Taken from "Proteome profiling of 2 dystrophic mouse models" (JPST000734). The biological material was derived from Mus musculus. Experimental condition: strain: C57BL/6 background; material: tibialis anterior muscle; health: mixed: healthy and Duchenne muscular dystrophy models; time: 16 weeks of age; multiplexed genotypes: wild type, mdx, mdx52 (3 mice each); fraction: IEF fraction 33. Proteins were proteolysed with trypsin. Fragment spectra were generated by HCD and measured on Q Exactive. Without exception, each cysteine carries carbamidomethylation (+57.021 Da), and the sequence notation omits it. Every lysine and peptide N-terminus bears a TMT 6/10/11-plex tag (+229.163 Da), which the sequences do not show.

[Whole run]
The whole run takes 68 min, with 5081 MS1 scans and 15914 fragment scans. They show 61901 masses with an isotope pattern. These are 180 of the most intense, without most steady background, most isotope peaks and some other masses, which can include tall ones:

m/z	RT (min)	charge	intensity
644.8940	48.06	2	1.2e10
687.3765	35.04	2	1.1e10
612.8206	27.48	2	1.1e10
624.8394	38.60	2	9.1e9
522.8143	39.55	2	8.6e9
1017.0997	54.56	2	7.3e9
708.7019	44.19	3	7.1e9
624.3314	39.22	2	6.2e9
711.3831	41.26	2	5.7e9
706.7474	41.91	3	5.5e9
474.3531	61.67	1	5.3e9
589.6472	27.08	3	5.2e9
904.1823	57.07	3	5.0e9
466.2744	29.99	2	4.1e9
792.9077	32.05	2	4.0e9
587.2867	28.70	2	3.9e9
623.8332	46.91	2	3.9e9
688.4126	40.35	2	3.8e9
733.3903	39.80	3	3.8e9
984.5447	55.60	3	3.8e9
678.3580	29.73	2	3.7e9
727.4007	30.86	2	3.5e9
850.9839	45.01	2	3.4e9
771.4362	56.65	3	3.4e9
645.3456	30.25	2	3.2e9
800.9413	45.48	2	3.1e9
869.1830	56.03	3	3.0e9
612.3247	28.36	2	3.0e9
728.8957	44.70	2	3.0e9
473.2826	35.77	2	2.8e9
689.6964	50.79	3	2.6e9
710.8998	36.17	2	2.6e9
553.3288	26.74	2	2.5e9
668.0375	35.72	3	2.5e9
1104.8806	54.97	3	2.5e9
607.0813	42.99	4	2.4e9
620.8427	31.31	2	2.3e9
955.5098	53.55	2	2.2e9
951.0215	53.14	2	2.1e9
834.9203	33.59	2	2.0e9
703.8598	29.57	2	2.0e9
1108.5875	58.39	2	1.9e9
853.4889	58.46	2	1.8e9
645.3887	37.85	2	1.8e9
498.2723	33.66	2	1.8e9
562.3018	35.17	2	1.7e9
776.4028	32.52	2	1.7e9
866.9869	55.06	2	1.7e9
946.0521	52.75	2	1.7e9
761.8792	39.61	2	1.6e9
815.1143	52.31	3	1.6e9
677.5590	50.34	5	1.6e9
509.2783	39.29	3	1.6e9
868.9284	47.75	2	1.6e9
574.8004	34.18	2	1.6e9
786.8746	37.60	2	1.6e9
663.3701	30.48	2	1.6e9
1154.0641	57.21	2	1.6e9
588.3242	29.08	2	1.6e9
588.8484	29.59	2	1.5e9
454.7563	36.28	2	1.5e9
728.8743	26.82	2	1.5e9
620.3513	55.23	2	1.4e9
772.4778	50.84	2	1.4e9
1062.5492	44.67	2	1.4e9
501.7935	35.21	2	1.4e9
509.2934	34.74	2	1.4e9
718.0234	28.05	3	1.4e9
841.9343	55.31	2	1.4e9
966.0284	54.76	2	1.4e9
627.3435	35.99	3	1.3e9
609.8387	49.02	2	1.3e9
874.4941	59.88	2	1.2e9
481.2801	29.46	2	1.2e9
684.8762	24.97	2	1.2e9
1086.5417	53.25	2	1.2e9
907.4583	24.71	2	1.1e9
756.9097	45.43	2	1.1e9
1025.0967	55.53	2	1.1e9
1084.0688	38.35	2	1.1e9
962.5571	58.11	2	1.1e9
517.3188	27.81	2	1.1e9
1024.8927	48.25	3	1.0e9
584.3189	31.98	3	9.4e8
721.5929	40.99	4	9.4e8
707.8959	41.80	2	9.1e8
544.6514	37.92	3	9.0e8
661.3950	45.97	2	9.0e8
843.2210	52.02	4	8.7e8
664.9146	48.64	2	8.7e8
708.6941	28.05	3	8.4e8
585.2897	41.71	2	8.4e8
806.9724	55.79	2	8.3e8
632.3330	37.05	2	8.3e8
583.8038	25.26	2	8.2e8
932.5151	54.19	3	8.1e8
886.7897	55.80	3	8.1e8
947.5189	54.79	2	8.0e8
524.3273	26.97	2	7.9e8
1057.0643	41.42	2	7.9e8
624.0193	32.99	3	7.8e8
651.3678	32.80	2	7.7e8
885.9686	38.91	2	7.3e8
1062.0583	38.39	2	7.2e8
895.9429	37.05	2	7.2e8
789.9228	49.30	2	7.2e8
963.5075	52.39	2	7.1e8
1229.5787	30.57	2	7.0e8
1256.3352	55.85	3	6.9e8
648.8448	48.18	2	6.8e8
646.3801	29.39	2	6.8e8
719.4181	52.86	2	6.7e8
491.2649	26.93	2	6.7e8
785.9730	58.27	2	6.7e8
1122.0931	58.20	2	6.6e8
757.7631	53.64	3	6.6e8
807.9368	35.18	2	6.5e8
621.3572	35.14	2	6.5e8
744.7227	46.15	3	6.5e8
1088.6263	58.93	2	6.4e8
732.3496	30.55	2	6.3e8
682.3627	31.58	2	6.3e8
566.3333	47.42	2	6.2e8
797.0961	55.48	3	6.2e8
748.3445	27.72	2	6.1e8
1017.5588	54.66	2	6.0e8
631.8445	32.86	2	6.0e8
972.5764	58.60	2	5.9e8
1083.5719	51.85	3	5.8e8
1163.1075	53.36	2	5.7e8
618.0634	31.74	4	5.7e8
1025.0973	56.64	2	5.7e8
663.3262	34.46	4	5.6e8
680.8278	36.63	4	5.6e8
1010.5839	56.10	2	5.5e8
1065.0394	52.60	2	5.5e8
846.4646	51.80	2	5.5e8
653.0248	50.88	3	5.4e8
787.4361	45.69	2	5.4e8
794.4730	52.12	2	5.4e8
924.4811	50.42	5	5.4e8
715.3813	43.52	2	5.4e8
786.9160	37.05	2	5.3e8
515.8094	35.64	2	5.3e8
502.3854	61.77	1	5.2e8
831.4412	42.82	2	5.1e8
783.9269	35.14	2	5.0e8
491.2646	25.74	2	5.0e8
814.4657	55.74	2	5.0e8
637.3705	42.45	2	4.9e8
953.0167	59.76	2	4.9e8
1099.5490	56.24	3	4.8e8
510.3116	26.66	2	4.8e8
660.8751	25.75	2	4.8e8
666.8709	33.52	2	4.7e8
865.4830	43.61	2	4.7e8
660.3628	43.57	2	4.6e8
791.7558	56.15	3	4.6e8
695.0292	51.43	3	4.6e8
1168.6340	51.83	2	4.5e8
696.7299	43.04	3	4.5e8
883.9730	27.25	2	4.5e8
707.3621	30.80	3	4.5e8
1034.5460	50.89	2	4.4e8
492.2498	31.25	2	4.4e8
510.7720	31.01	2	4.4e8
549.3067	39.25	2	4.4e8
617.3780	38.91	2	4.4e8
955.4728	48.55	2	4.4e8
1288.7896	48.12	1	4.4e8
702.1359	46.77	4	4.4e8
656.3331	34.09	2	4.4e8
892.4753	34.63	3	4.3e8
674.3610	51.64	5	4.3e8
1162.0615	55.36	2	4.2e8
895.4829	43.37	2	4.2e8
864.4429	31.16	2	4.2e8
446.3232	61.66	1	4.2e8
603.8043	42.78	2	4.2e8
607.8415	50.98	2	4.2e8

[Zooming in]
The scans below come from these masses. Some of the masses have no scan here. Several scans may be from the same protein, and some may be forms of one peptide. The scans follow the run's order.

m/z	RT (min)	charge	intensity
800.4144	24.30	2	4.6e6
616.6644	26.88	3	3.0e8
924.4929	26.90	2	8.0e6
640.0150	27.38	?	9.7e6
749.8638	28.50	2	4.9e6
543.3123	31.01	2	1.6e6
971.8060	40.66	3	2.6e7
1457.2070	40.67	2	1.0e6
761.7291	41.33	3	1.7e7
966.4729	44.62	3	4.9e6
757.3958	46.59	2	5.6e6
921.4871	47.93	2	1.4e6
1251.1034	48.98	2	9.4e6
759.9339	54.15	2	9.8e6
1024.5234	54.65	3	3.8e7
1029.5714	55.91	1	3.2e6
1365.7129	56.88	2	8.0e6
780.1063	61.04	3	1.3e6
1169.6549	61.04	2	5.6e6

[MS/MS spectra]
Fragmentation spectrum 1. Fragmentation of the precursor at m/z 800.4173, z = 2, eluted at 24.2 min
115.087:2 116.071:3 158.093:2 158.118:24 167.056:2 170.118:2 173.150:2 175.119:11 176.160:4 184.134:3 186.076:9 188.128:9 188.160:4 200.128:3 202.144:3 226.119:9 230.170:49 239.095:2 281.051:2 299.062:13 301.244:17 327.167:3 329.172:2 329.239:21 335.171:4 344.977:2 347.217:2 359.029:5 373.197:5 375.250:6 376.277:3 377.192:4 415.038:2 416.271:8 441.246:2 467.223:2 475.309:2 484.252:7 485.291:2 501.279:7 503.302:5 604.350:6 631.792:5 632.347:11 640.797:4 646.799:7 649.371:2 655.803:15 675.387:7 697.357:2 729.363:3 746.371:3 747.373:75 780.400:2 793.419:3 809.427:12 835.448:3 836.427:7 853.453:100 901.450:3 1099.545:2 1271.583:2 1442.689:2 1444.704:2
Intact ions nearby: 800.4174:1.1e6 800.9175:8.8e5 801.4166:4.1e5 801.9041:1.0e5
Candidates, best first:
  VSSEDPGPTPQTR | high
From: Sickle tail protein (Skt, A2AQ25)
Ions assigned: 853.45 [y8+], 747.37 [b5+], 230.17 [tag ion], 329.24 [b1+], 301.24 [a1+], 632.35 [b4+], 175.12 [y1+], 226.12 [int PQ], 416.27 [b2+], 484.25 [y4-NH3+], 501.28 [y4+], 836.43 [y8-NH3+], 604.35 [a4+], 503.30 [b3+], 327.17 [int TPQ], 729.36 [b5-H2O+], 901.45 [b7+], 835.45 [y8-H2O+], 158.09 [y1-NH3+], 475.31 [a3+], 1271.58 [y12+], 1099.55 [b9+], 485.29 [b3-H2O+]

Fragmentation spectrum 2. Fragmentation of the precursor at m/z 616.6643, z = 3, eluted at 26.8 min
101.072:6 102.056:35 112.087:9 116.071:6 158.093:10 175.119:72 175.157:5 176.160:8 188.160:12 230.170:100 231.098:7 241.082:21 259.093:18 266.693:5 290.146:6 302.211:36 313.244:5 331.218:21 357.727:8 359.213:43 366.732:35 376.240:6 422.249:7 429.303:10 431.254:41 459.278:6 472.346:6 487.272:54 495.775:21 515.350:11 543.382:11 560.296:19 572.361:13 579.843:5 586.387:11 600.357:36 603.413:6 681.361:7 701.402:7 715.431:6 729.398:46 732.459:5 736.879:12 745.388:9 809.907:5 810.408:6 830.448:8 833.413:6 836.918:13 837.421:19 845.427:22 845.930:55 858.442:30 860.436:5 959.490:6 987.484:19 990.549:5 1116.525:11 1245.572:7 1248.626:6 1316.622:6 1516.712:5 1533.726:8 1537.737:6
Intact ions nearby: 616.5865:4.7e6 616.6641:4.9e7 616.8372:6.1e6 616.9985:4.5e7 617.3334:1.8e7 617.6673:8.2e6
Candidates, best first:
  EQLEEEEEAKR | high
From: Myosin-9 (Myh9, Q8VDD5)
Ions assigned: 230.17 [tag ion], 175.12 [y1+], 487.27 [b2+], 729.40 [b4+], 359.21 [b1+], 431.25 [y5++], 600.36 [b3+], 302.21 [y3++], 366.73 [y4++], 102.06 [imm E], 858.44 [b5+], 331.22 [a1+], 241.08 [int EE-H2O], 495.78 [y6++], 560.30 [y7++], 987.48 [b6+], 259.09 [int EE], 572.36 [a3+], 736.88 [y10-NH3++], 1116.53 [b7+], 586.39 [y3-NH3+], 515.35 [y2-NH3+], 158.09 [y1-NH3+], 429.30 [int AK], 745.39 [y10++], 112.09 [imm R-NH3], 357.73 [y4-H2O++], 830.45 [a5+], 681.36 [y9++], 422.25 [y5-H2O++], 701.40 [a4+], 1245.57 [b8+], 231.10 [int EE-CO], 459.28 [a2+], 715.43 [y4-NH3+], 603.41 [y3+], 959.49 [a6+], 1248.63 [y8+], 101.07 [imm Q], 266.69 [y2++], 732.46 [y4+], 990.55 [y6+]

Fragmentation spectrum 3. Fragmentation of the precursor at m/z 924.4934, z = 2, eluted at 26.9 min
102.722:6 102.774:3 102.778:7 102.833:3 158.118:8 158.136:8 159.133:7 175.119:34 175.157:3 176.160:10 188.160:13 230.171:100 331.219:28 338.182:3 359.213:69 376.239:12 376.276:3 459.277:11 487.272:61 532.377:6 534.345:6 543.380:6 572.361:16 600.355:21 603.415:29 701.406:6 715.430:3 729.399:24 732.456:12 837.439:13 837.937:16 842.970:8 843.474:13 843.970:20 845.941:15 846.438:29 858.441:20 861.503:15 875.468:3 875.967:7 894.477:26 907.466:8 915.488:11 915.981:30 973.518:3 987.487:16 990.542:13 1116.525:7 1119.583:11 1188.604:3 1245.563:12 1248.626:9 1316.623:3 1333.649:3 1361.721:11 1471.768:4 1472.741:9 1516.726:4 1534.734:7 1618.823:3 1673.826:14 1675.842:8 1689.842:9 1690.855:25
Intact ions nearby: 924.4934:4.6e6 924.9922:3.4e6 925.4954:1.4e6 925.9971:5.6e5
The same neutral mass as scan 2, at another charge and at about the same time. Recurring here: that scan's b6+, b7+, b8+, y1+, y3+, y4+, y6+ and y8+.
Candidates, best first:
  EQLEEEEEAKR | high
From: Myosin-9 (Myh9, Q8VDD5)
Ions assigned: 230.17 [tag ion], 359.21 [b1+], 487.27 [b2+], 175.12 [y1+], 915.98 [prec-NH3++], 603.42 [y3+], 331.22 [a1+], 729.40 [b4+], 600.36 [b3+], 858.44 [b5+], 987.49 [b6+], 837.94 [b10++ isotope], 572.36 [a3+], 861.50 [y5+], 990.54 [y6+], 837.44 [b10++], 1245.56 [b8+], 732.46 [y4+], 915.49 [prec-H2O++], 459.28 [a2+], 1361.72 [y9+], 1119.58 [y7+], 1472.74 [y10-NH3+], 1248.63 [y8+], 1116.53 [b7+], 701.41 [a4+], 532.38 [y2+], 1471.77 [y10-H2O+], 973.52 [y6-NH3+], 1316.62 [b9+], 715.43 [y4-NH3+]

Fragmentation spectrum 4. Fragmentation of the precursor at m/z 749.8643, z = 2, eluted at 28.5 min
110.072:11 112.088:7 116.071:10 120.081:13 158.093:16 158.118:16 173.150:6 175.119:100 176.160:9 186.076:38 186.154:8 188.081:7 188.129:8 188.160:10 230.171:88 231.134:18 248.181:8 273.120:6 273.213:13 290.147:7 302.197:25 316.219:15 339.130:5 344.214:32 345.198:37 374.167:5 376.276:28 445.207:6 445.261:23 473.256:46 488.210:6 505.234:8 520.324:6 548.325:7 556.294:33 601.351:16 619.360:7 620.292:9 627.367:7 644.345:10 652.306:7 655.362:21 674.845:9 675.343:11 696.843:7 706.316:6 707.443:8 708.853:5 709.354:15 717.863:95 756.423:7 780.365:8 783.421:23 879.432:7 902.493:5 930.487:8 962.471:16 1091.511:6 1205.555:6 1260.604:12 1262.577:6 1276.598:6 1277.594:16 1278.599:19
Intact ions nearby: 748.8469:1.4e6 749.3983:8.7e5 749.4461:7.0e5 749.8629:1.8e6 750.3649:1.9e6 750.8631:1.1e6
Candidates, best first:
  NEM[Oxidation]VQFNTDR | high
From: Myotilin (Myot, Q9JIF9)
Ions assigned: 175.12 [y1+], 717.86 [prec-CH4SO++], 230.17 [tag ion], 473.26 [b2+], 556.29 [b3-CH4SO+], 344.21 [b1+], 445.26 [a2+], 783.42 [b5-CH4SO+], 655.36 [b4-CH4SO+], 158.09 [y1-NH3+], 962.47 [y8-CH4SO+], 316.22 [a1+], 120.08 [imm F], 1260.60 [b9-CH4SO+], 620.29 [b3+], 505.23 [y4+], 930.49 [b6-CH4SO+], 780.37 [y6+], 879.43 [y7+], 112.09 [imm R-NH3], 290.15 [y2+], 652.31 [y5+], 1091.51 [b7-NH3+], 273.12 [y2-NH3+], 488.21 [y4-NH3+], 374.17 [y3-NH3+]

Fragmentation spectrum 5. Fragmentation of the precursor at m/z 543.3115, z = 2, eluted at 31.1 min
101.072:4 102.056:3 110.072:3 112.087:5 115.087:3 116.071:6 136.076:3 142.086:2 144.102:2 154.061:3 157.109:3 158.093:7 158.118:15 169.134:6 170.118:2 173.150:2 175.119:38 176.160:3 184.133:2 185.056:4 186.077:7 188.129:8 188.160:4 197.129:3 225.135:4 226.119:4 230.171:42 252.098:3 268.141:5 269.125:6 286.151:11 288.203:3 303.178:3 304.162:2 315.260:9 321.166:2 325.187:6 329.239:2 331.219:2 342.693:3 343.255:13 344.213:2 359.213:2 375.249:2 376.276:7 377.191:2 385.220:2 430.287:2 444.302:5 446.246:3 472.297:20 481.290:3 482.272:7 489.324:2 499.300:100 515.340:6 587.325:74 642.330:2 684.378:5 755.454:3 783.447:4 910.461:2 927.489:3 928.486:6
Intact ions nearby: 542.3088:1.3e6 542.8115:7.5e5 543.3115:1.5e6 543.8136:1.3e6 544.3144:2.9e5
Candidates, best first:
  LEDPVQR | high
From: Sickle tail protein (Skt, A2AQ25)
Ions assigned: 499.30 [y4+], 587.33 [b3+], 230.17 [tag ion], 175.12 [y1+], 472.30 [b2+], 343.26 [b1+], 286.15 [y2-NH3+], 315.26 [a1+], 482.27 [y4-NH3+], 158.09 [y1-NH3+], 325.19 [int PVQ], 169.13 [int PV-CO], 684.38 [b4+], 444.30 [a2+], 112.09 [imm R-NH3], 101.07 [imm Q], 783.45 [b5+], 303.18 [y2+], 197.13 [int PV], 755.45 [a5+], 157.11 [y1-H2O+], 481.29 [y4-H2O+], 102.06 [imm E], 385.22 [y3-NH3+]

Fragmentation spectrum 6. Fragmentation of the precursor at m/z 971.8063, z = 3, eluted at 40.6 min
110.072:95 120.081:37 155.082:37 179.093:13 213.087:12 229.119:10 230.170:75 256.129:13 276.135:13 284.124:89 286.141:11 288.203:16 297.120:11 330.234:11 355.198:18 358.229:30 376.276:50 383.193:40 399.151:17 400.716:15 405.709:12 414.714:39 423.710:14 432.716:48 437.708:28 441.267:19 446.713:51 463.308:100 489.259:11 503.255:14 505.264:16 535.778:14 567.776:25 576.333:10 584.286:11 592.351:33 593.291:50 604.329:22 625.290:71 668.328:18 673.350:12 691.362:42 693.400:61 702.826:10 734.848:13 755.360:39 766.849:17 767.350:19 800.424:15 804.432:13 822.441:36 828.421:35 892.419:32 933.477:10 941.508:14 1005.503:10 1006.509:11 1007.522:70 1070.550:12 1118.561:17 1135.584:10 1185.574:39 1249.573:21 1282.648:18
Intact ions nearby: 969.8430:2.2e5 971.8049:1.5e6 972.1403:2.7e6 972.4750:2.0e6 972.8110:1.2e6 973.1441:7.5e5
Candidates, best first:
  QM[Oxidation]YSHIEDPGEVFQGQETESK | high
From: Isoform 3 of Titin (Ttn, A2ASS6-3)
Ions assigned: 463.31 [y2+], 110.07 [imm H], 284.12 [int PGE], 230.17 [tag ion], 625.29 [b8++], 1007.52 [y7+], 693.40 [y4+], 446.71 [b5++], 376.28 [y1+], 691.36 [y10++], 383.19 [int PGEV], 755.36 [b4+], 1185.57 [b8-CH4SO+], 155.08 [int PG], 120.08 [imm F], 822.44 [y5+], 828.42 [b5-CH4SO+], 592.35 [y3+], 892.42 [b5+], 358.23 [b1+], 437.71 [b5-H2O++], 567.78 [b7++], 604.33 [b3-CH4SO+], 1249.57 [b8+], 767.35 [b11++ isotope], 441.27 [b2-CH4SO+], 668.33 [b3+], 1282.65 [y9+], 766.85 [b11++], 1118.56 [y8-NH3+], 399.15 [int EDPG], 505.26 [b2+], 941.51 [b6-CH4SO+], 503.26 [b6++], 804.43 [y5-H2O+], 276.14 [int FQ], 1070.55 [b7-CH4SO+], 213.09 [int DP], 286.14 [int GEV], 1006.51 [b6+ isotope], 330.23 [a1+], 1005.50 [b6+], 933.48 [y6-NH3+], 229.12 [int EV], 1135.58 [y8+]

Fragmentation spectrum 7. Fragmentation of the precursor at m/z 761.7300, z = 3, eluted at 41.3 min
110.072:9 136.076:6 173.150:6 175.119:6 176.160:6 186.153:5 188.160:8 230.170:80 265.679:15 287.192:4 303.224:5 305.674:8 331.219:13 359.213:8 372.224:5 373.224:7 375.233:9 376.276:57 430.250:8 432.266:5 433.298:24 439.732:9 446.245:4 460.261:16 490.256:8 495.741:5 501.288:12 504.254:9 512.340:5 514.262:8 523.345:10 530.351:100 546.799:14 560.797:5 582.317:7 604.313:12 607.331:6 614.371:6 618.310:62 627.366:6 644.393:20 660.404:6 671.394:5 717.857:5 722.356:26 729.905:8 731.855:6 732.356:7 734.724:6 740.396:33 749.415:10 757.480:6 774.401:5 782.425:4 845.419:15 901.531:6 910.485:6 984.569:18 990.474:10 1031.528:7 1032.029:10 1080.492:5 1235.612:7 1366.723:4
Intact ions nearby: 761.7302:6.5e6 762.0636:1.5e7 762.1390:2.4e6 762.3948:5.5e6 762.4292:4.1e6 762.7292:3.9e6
Candidates, best first:
  TEFDREIDM[Oxidation]GSLNPGK | high
From: Hexokinase-2 (Hk2, O08528)
Ions assigned: 530.35 [y3+], 230.17 [tag ion], 618.31 [b8++], 376.28 [y1+], 740.40 [prec-CH4SO+++], 722.36 [b4+], 433.30 [y2+], 644.39 [y4+], 984.57 [y8-CH4SO+], 460.26 [b2+], 265.68 [y3++], 331.22 [b1+], 990.47 [b6-NH3+], 439.73 [b5++], 504.25 [b6++], 514.26 [int DREI], 1235.61 [b8+], 607.33 [b3+], 901.53 [y7+], 757.48 [y5+], 627.37 [y4-NH3+], 512.34 [y3-H2O+], 560.80 [b7++], 495.74 [b6-NH3++], 303.22 [a1+], 432.27 [a2+]

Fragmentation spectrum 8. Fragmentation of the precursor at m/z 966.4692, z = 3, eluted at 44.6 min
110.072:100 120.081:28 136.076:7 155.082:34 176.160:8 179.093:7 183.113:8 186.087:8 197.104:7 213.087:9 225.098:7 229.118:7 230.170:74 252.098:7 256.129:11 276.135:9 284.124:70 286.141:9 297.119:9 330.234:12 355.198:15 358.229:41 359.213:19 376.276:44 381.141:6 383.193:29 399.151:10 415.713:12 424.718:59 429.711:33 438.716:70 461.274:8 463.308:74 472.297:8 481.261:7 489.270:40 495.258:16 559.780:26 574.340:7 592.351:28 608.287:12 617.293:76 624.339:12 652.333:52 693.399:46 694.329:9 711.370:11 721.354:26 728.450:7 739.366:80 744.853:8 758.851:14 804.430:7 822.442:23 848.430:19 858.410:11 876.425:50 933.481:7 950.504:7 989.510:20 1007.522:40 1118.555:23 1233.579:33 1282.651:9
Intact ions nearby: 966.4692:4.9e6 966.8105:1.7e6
Relative to scan 6, this peptide measures about 16.01 Da lighter. The peaks in common include scan 6's b1+, y1+, y2+, y3+, y4+, y5+, y7+ and y9+. Moved by the same mass, divided by the ion's charge: scan 6's b4+ to 739.37, b5+ to 876.43, b5++ to 438.72, b6+ to 989.51, b6++ to 495.26.
Candidates, best first:
  QMYSHIEDPGEVFQGQETESK | fairly high
From: Isoform 3 of Titin (Ttn, A2ASS6-3)
Ions assigned: 110.07 [imm H], 739.37 [b4+], 617.29 [b8++], 463.31 [y2+], 230.17 [tag ion], 438.72 [b5++], 284.12 [int PGE], 652.33 [b3+], 876.43 [b5+], 693.40 [y4+], 376.28 [y1+], 358.23 [b1+], 489.27 [b2+], 1007.52 [y7+], 155.08 [int PG], 429.71 [b5-H2O++], 1233.58 [b8+], 383.19 [int PGEV], 120.08 [imm F], 592.35 [y3+], 721.35 [b4-H2O+], 559.78 [b7++], 822.44 [y5+], 1118.56 [b7+], 989.51 [b6+], 848.43 [a5+], 495.26 [b6++], 758.85 [b11++], 624.34 [a3+], 608.29 [b8-H2O++], 330.23 [a1+], 858.41 [b5-H2O+], 711.37 [a4+], 399.15 [int EDPG], 694.33 [b10++], 213.09 [int DP], 1282.65 [y9+], 276.14 [int FQ], 286.14 [int GEV], 461.27 [a2+], 186.09 [int QG], 804.43 [y5-H2O+], 933.48 [y6-NH3+], 950.50 [y6+], 229.12 [int EV], 574.34 [y3-H2O+], 225.10 [int SH], 197.10 [int SH-CO], 136.08 [imm Y]

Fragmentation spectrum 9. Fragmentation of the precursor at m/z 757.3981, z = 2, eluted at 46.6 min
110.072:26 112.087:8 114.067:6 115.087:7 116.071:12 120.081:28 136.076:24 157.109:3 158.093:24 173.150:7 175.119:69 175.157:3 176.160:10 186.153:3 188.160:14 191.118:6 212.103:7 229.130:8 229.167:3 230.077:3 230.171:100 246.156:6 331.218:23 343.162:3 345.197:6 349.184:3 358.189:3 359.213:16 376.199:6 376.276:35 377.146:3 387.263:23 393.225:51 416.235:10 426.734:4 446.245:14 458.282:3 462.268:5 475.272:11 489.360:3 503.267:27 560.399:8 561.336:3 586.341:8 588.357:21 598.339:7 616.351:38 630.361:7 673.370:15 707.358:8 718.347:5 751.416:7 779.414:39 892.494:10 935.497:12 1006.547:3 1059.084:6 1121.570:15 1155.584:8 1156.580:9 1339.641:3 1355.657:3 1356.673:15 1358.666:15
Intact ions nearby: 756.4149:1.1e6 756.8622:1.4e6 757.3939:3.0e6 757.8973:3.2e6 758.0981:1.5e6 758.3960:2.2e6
Candidates, best first:
  EGSIYLNDFAR | high
From: Stabilin-1 (Stab1, Q8R4Y4)
Ions assigned: 230.17 [tag ion], 175.12 [y1+], 393.23 [y3+], 779.41 [b5+], 616.35 [b4+], 120.08 [imm F], 503.27 [b3+], 136.08 [imm Y], 158.09 [y1-NH3+], 331.22 [a1+], 588.36 [a4+], 359.21 [b1+], 1121.57 [b8+], 475.27 [a3+], 892.49 [b6+], 416.24 [b2+], 1156.58 [y10+ isotope], 229.13 [y2-NH3+], 112.09 [imm R-NH3], 1155.58 [y10+], 751.42 [a5+], 598.34 [b4-H2O+], 376.20 [y3-NH3+], 246.16 [y2+], 718.35 [y6-NH3+], 343.16 [int LND], 377.15 [int NDF], 230.08 [int ND], 157.11 [y1-H2O+], 1006.55 [b7+]

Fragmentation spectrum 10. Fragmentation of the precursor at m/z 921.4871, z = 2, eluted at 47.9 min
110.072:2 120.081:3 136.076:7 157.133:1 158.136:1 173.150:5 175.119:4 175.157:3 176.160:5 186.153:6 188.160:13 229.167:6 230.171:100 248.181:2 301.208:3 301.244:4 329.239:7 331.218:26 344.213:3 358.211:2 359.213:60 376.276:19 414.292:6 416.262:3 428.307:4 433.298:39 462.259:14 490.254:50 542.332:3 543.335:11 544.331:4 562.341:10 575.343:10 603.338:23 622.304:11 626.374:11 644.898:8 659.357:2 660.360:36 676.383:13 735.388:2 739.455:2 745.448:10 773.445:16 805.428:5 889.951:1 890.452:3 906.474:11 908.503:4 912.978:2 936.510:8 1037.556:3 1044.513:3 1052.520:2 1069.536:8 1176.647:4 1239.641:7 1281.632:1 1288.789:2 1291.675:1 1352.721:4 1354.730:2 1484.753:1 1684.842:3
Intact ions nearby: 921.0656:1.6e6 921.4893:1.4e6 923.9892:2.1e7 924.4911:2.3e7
Candidates, best first:
  EMLGLYTENEGK | high
From: a variant or close relative of Heat shock 70 kDa protein 4 (Hspa4, Q61316)
Ions assigned: 230.17 [tag ion], 359.21 [b1+], 490.25 [b2+], 433.30 [y2+], 660.36 [b4+], 331.22 [a1+], 603.34 [b3+], 376.28 [y1+], 773.45 [b5+], 462.26 [a2+], 676.38 [y4+], 906.47 [y6+], 575.34 [a3+], 745.45 [a5+], 562.34 [y3+], 936.51 [b6+], 1069.54 [y7+], 1239.64 [y9+], 136.08 [imm Y], 805.43 [y5+], 544.33 [y3-H2O+], 1352.72 [y10+], 1037.56 [b7+], 912.98 [prec-NH3++], 659.36 [y4-NH3+], 1052.52 [y7-NH3+]

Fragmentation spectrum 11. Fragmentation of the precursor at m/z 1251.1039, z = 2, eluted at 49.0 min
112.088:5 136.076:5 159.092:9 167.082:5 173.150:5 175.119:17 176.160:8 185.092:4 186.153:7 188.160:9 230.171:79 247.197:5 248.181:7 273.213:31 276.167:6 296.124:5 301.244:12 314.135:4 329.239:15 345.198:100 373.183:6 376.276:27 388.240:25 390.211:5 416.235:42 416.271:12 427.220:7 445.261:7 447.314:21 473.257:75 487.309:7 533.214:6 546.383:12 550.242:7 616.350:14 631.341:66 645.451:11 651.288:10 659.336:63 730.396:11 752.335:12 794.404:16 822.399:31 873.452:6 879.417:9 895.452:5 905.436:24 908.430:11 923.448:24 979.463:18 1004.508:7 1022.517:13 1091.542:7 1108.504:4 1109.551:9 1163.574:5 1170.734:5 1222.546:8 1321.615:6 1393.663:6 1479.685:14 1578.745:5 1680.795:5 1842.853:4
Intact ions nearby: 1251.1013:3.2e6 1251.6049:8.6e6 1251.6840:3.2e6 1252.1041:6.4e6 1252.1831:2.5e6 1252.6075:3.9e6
Candidates, best first:
  DAGWYTVSAVNEAGVTTCNTR | high
From: Myotilin (Myot, Q9JIF9)
Ions assigned: 345.20 [b1+], 230.17 [tag ion], 473.26 [b3+], 631.34 [a4+], 659.34 [b4+], 416.24 [b2+], 822.40 [b5+], 388.24 [a2+], 923.45 [b6+], 905.44 [b6-H2O+], 979.46 [y9+], 175.12 [y1+], 794.40 [a5+], 1479.69 [y14+], 1022.52 [b7+], 752.34 [y6+], 908.43 [y8+], 651.29 [y5+], 159.09 [imm W], 1109.55 [b8+], 1222.55 [y11+], 550.24 [y4+], 1091.54 [b8-H2O+], 1004.51 [b7-H2O+], 445.26 [a3+], 373.18 [y3-NH3+], 276.17 [y2+], 533.21 [y4-NH3+], 1321.62 [y12+], 895.45 [a6+], 390.21 [y3+], 112.09 [imm R-NH3], 136.08 [imm Y], 1578.75 [y15+], 1842.85 [y17+], 1108.50 [y10+]

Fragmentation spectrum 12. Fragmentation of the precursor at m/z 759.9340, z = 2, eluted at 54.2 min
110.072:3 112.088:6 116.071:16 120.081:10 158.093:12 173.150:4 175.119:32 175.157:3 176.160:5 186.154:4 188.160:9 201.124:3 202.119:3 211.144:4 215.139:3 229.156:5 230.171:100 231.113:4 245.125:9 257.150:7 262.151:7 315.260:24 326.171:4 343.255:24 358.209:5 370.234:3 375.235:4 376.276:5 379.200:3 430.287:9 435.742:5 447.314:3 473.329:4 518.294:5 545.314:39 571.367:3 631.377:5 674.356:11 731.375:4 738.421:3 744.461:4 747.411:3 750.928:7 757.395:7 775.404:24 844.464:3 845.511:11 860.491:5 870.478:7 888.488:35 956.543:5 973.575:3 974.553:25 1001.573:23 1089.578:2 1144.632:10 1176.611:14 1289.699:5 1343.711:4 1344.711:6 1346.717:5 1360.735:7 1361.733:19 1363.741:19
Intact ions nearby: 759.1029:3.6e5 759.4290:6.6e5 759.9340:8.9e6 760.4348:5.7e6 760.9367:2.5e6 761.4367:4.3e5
Candidates, best first:
  LSDETLLE[Methyl]ISR | fairly high
From: Hexokinase-2 (Hk2, O08528)
Ions assigned: 230.17 [tag ion], 545.31 [b3+], 888.49 [b6+], 175.12 [y1+], 974.55 [y8+], 343.26 [b1+], 775.40 [b5+], 315.26 [a1+], 1001.57 [b7+], 1176.61 [y10+], 158.09 [y1-NH3+], 674.36 [b4+], 845.51 [y7+], 1144.63 [b8+], 245.13 [y2-NH3+], 430.29 [b2+], 757.40 [b5-H2O+], 262.15 [y2+], 257.15 [int LE[Methyl]], 870.48 [b6-H2O+], 750.93 [prec-H2O++], 112.09 [imm R-NH3], 518.29 [y4+], 956.54 [y8-H2O+], 229.16 [int LE[Methyl]-CO], 358.21 [y3-NH3+], 860.49 [a6+], 631.38 [y5+], 375.24 [y3+], 744.46 [y6+], 370.23 [int LLE[Methyl]], 747.41 [a5+], 215.14 [int TL], 201.12 [int IS], 973.58 [a7+], 1089.58 [y9+]

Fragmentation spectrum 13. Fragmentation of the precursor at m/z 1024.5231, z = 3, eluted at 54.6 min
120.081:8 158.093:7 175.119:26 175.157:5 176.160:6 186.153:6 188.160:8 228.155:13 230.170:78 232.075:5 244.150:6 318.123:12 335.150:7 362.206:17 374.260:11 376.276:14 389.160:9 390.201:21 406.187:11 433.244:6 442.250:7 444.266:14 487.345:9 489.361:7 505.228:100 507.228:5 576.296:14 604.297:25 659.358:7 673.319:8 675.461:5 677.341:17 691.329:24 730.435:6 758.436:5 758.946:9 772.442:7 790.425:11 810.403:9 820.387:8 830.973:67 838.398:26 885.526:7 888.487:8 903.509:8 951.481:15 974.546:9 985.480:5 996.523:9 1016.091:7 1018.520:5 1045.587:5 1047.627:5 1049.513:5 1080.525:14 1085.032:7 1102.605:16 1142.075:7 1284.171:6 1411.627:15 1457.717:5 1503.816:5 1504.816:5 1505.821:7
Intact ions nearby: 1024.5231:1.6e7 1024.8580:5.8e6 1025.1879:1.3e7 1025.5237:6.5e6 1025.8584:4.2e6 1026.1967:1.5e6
Candidates, best first:
  CDVSFLESEDGSGKGAALITAVACR | high
From: Hexokinase-2 (Hk2, O08528)
Ions assigned: 505.23 [b2+], 230.17 [tag ion], 830.97 [y15++], 175.12 [y1+], 838.40 [b5+], 604.30 [b3+], 691.33 [b4+], 390.20 [b1+], 677.34 [y6+], 362.21 [a1+], 1102.61 [y11+], 1411.63 [b10+], 951.48 [b6+], 1080.53 [b7+], 576.30 [y5+], 318.12 [y2-NH3+], 406.19 [y3+], 790.43 [y7+], 996.52 [y18++], 974.55 [y9+], 810.40 [a5+], 758.95 [y13++], 389.16 [y3-NH3+], 820.39 [b5-H2O+], 120.08 [imm F], 673.32 [b4-H2O+], 888.49 [y16++], 903.51 [y8+], 1085.03 [b17++], 158.09 [y1-NH3+], 335.15 [y2+], 730.44 [y12++], 1049.51 [b16++], 1045.59 [y10+], 232.08 [int AC], 1018.52 [prec-H2O+++], 985.48 [b14++]

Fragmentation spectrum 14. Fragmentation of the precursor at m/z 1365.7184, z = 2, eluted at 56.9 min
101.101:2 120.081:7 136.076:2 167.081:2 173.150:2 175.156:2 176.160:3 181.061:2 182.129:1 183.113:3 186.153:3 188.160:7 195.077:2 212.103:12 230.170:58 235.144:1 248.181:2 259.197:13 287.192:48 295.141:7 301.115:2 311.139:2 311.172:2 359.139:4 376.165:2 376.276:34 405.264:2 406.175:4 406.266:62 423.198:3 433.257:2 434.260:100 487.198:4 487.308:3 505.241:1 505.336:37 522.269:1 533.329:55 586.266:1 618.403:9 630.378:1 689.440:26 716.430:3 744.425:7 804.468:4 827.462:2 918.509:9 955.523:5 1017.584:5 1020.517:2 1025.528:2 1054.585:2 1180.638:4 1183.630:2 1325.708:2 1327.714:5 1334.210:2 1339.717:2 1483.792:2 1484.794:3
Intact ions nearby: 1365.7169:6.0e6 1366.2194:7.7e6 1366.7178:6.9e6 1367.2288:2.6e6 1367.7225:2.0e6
Candidates, best first:
  GFVPNM[Oxidation]QVEGVFYVNDALEK | high
From: RNA-splicing ligase RtcB homolog (Rtcb, Q99LF4)
Ions assigned: 434.26 [b2+], 406.27 [a2+], 230.17 [tag ion], 533.33 [b3+], 287.19 [b1+], 505.34 [a3+], 376.28 [y1+], 689.44 [y4+], 259.20 [a1+], 212.10 [int PN], 618.40 [y3+], 918.51 [y6+], 120.08 [imm F], 744.43 [b5+], 1017.58 [y7+], 955.52 [b7-CH4SO+], 1327.71 [y9+], 804.47 [y5+], 1180.64 [y8+], 359.14 [int PNM[Oxidation]], 487.20 [int PNM[Oxidation]Q], 716.43 [a5+], 1484.79 [y11+ isotope], 487.31 [y2-H2O+], 827.46 [b6-CH4SO+], 1483.79 [y11+], 136.08 [imm Y], 311.14 [int FY], 1183.63 [b9-CH4SO+], 301.12 [int NDA], 311.17 [int VPN], 1339.72 [b11-CH4SO+], 1054.59 [b8-CH4SO+], 630.38 [b4+], 586.27 [int PNM[Oxidation]QV]

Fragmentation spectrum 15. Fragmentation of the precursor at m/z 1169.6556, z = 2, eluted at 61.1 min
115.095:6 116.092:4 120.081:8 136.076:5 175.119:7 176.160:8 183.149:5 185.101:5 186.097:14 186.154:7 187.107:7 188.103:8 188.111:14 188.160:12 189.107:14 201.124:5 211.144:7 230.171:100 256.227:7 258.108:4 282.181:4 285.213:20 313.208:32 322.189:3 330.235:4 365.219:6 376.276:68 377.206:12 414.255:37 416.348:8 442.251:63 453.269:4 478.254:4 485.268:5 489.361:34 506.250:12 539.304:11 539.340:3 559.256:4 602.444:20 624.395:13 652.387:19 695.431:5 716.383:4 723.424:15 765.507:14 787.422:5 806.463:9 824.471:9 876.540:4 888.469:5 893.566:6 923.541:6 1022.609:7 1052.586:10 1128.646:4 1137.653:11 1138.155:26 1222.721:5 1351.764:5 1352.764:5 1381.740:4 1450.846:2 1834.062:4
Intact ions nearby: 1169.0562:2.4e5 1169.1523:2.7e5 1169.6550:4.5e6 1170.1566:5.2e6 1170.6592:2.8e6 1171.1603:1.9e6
Candidates, best first:
  M[Oxidation]EPLATVESLEQYLLK | high
From: E3 ubiquitin-protein ligase HECTD1 (Hectd1, Q69ZR2)
Ions assigned: 230.17 [tag ion], 376.28 [y1+], 442.25 [b2-CH4SO+], 489.36 [y2+], 1138.16 [prec-CH4SO++ isotope], 602.44 [y3+], 652.39 [b4-CH4SO+], 723.42 [b5-CH4SO+], 765.51 [y4+], 506.25 [b2+], 377.21 [b1+], 539.30 [b3-CH4SO+], 1137.65 [prec-CH4SO++], 1052.59 [b8-CH4SO+], 824.47 [b6-CH4SO+], 1022.61 [y6+], 893.57 [y5+], 923.54 [b7-CH4SO+], 1222.72 [y8+], 136.08 [imm Y], 888.47 [b6+], 1352.76 [y9+ isotope], 1351.76 [y9+], 787.42 [b5+], 282.18 [int PLA], 1381.74 [b11-CH4SO+], 716.38 [b4+], 478.25 [a2+], 876.54 [y5-NH3+], 1450.85 [y10+]

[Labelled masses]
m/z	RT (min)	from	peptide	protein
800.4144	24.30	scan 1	VSSEDPGPTPQTR	Skt
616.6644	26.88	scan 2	EQLEEEEEAKR	Myh9
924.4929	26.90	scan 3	EQLEEEEEAKR	Myh9
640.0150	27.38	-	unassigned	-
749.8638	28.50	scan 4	NEM[Oxidation]VQFNTDR	Myot
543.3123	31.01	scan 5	LEDPVQR	Skt
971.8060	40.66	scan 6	QM[Oxidation]YSHIEDPGEVFQGQETESK	Ttn
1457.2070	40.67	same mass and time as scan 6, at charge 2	QM[Oxidation]YSHIEDPGEVFQGQETESK	Ttn
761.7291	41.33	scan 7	TEFDREIDM[Oxidation]GSLNPGK	Hk2
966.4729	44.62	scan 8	QMYSHIEDPGEVFQGQETESK	Ttn
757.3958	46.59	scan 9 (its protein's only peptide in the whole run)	EGSIYLNDFAR	Stab1 (rests on one peptide)
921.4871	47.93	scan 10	EMLGLYTENEGK	a variant or close relative of Hspa4
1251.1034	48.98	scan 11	DAGWYTVSAVNEAGVTTCNTR	Myot
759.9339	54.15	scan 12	LSDETLLE[Methyl]ISR	Hk2
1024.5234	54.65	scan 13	CDVSFLESEDGSGKGAALITAVACR	Hk2
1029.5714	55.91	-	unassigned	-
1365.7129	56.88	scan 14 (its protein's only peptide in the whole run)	GFVPNM[Oxidation]QVEGVFYVNDALEK	Rtcb (rests on one peptide)
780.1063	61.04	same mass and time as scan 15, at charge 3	M[Oxidation]EPLATVESLEQYLLK	Hectd1
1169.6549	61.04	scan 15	M[Oxidation]EPLATVESLEQYLLK	Hectd1

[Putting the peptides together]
- Scans 1 and 5: 2 peptides of Sickle tail protein (Skt, A2AQ25). These scans cover residues 696-702 and 1085-1097 of its 1946 residues.
- Scans 4 and 11: 2 peptides of Myotilin (Myot, Q9JIF9). These scans cover residues 384-393 and 415-435 of its 496 residues.
- Scans 7, 12 and 13: 3 peptides of Hexokinase-2 (Hk2, O08528). These scans cover residues 31-41, 275-290 and 886-910 of its 917 residues.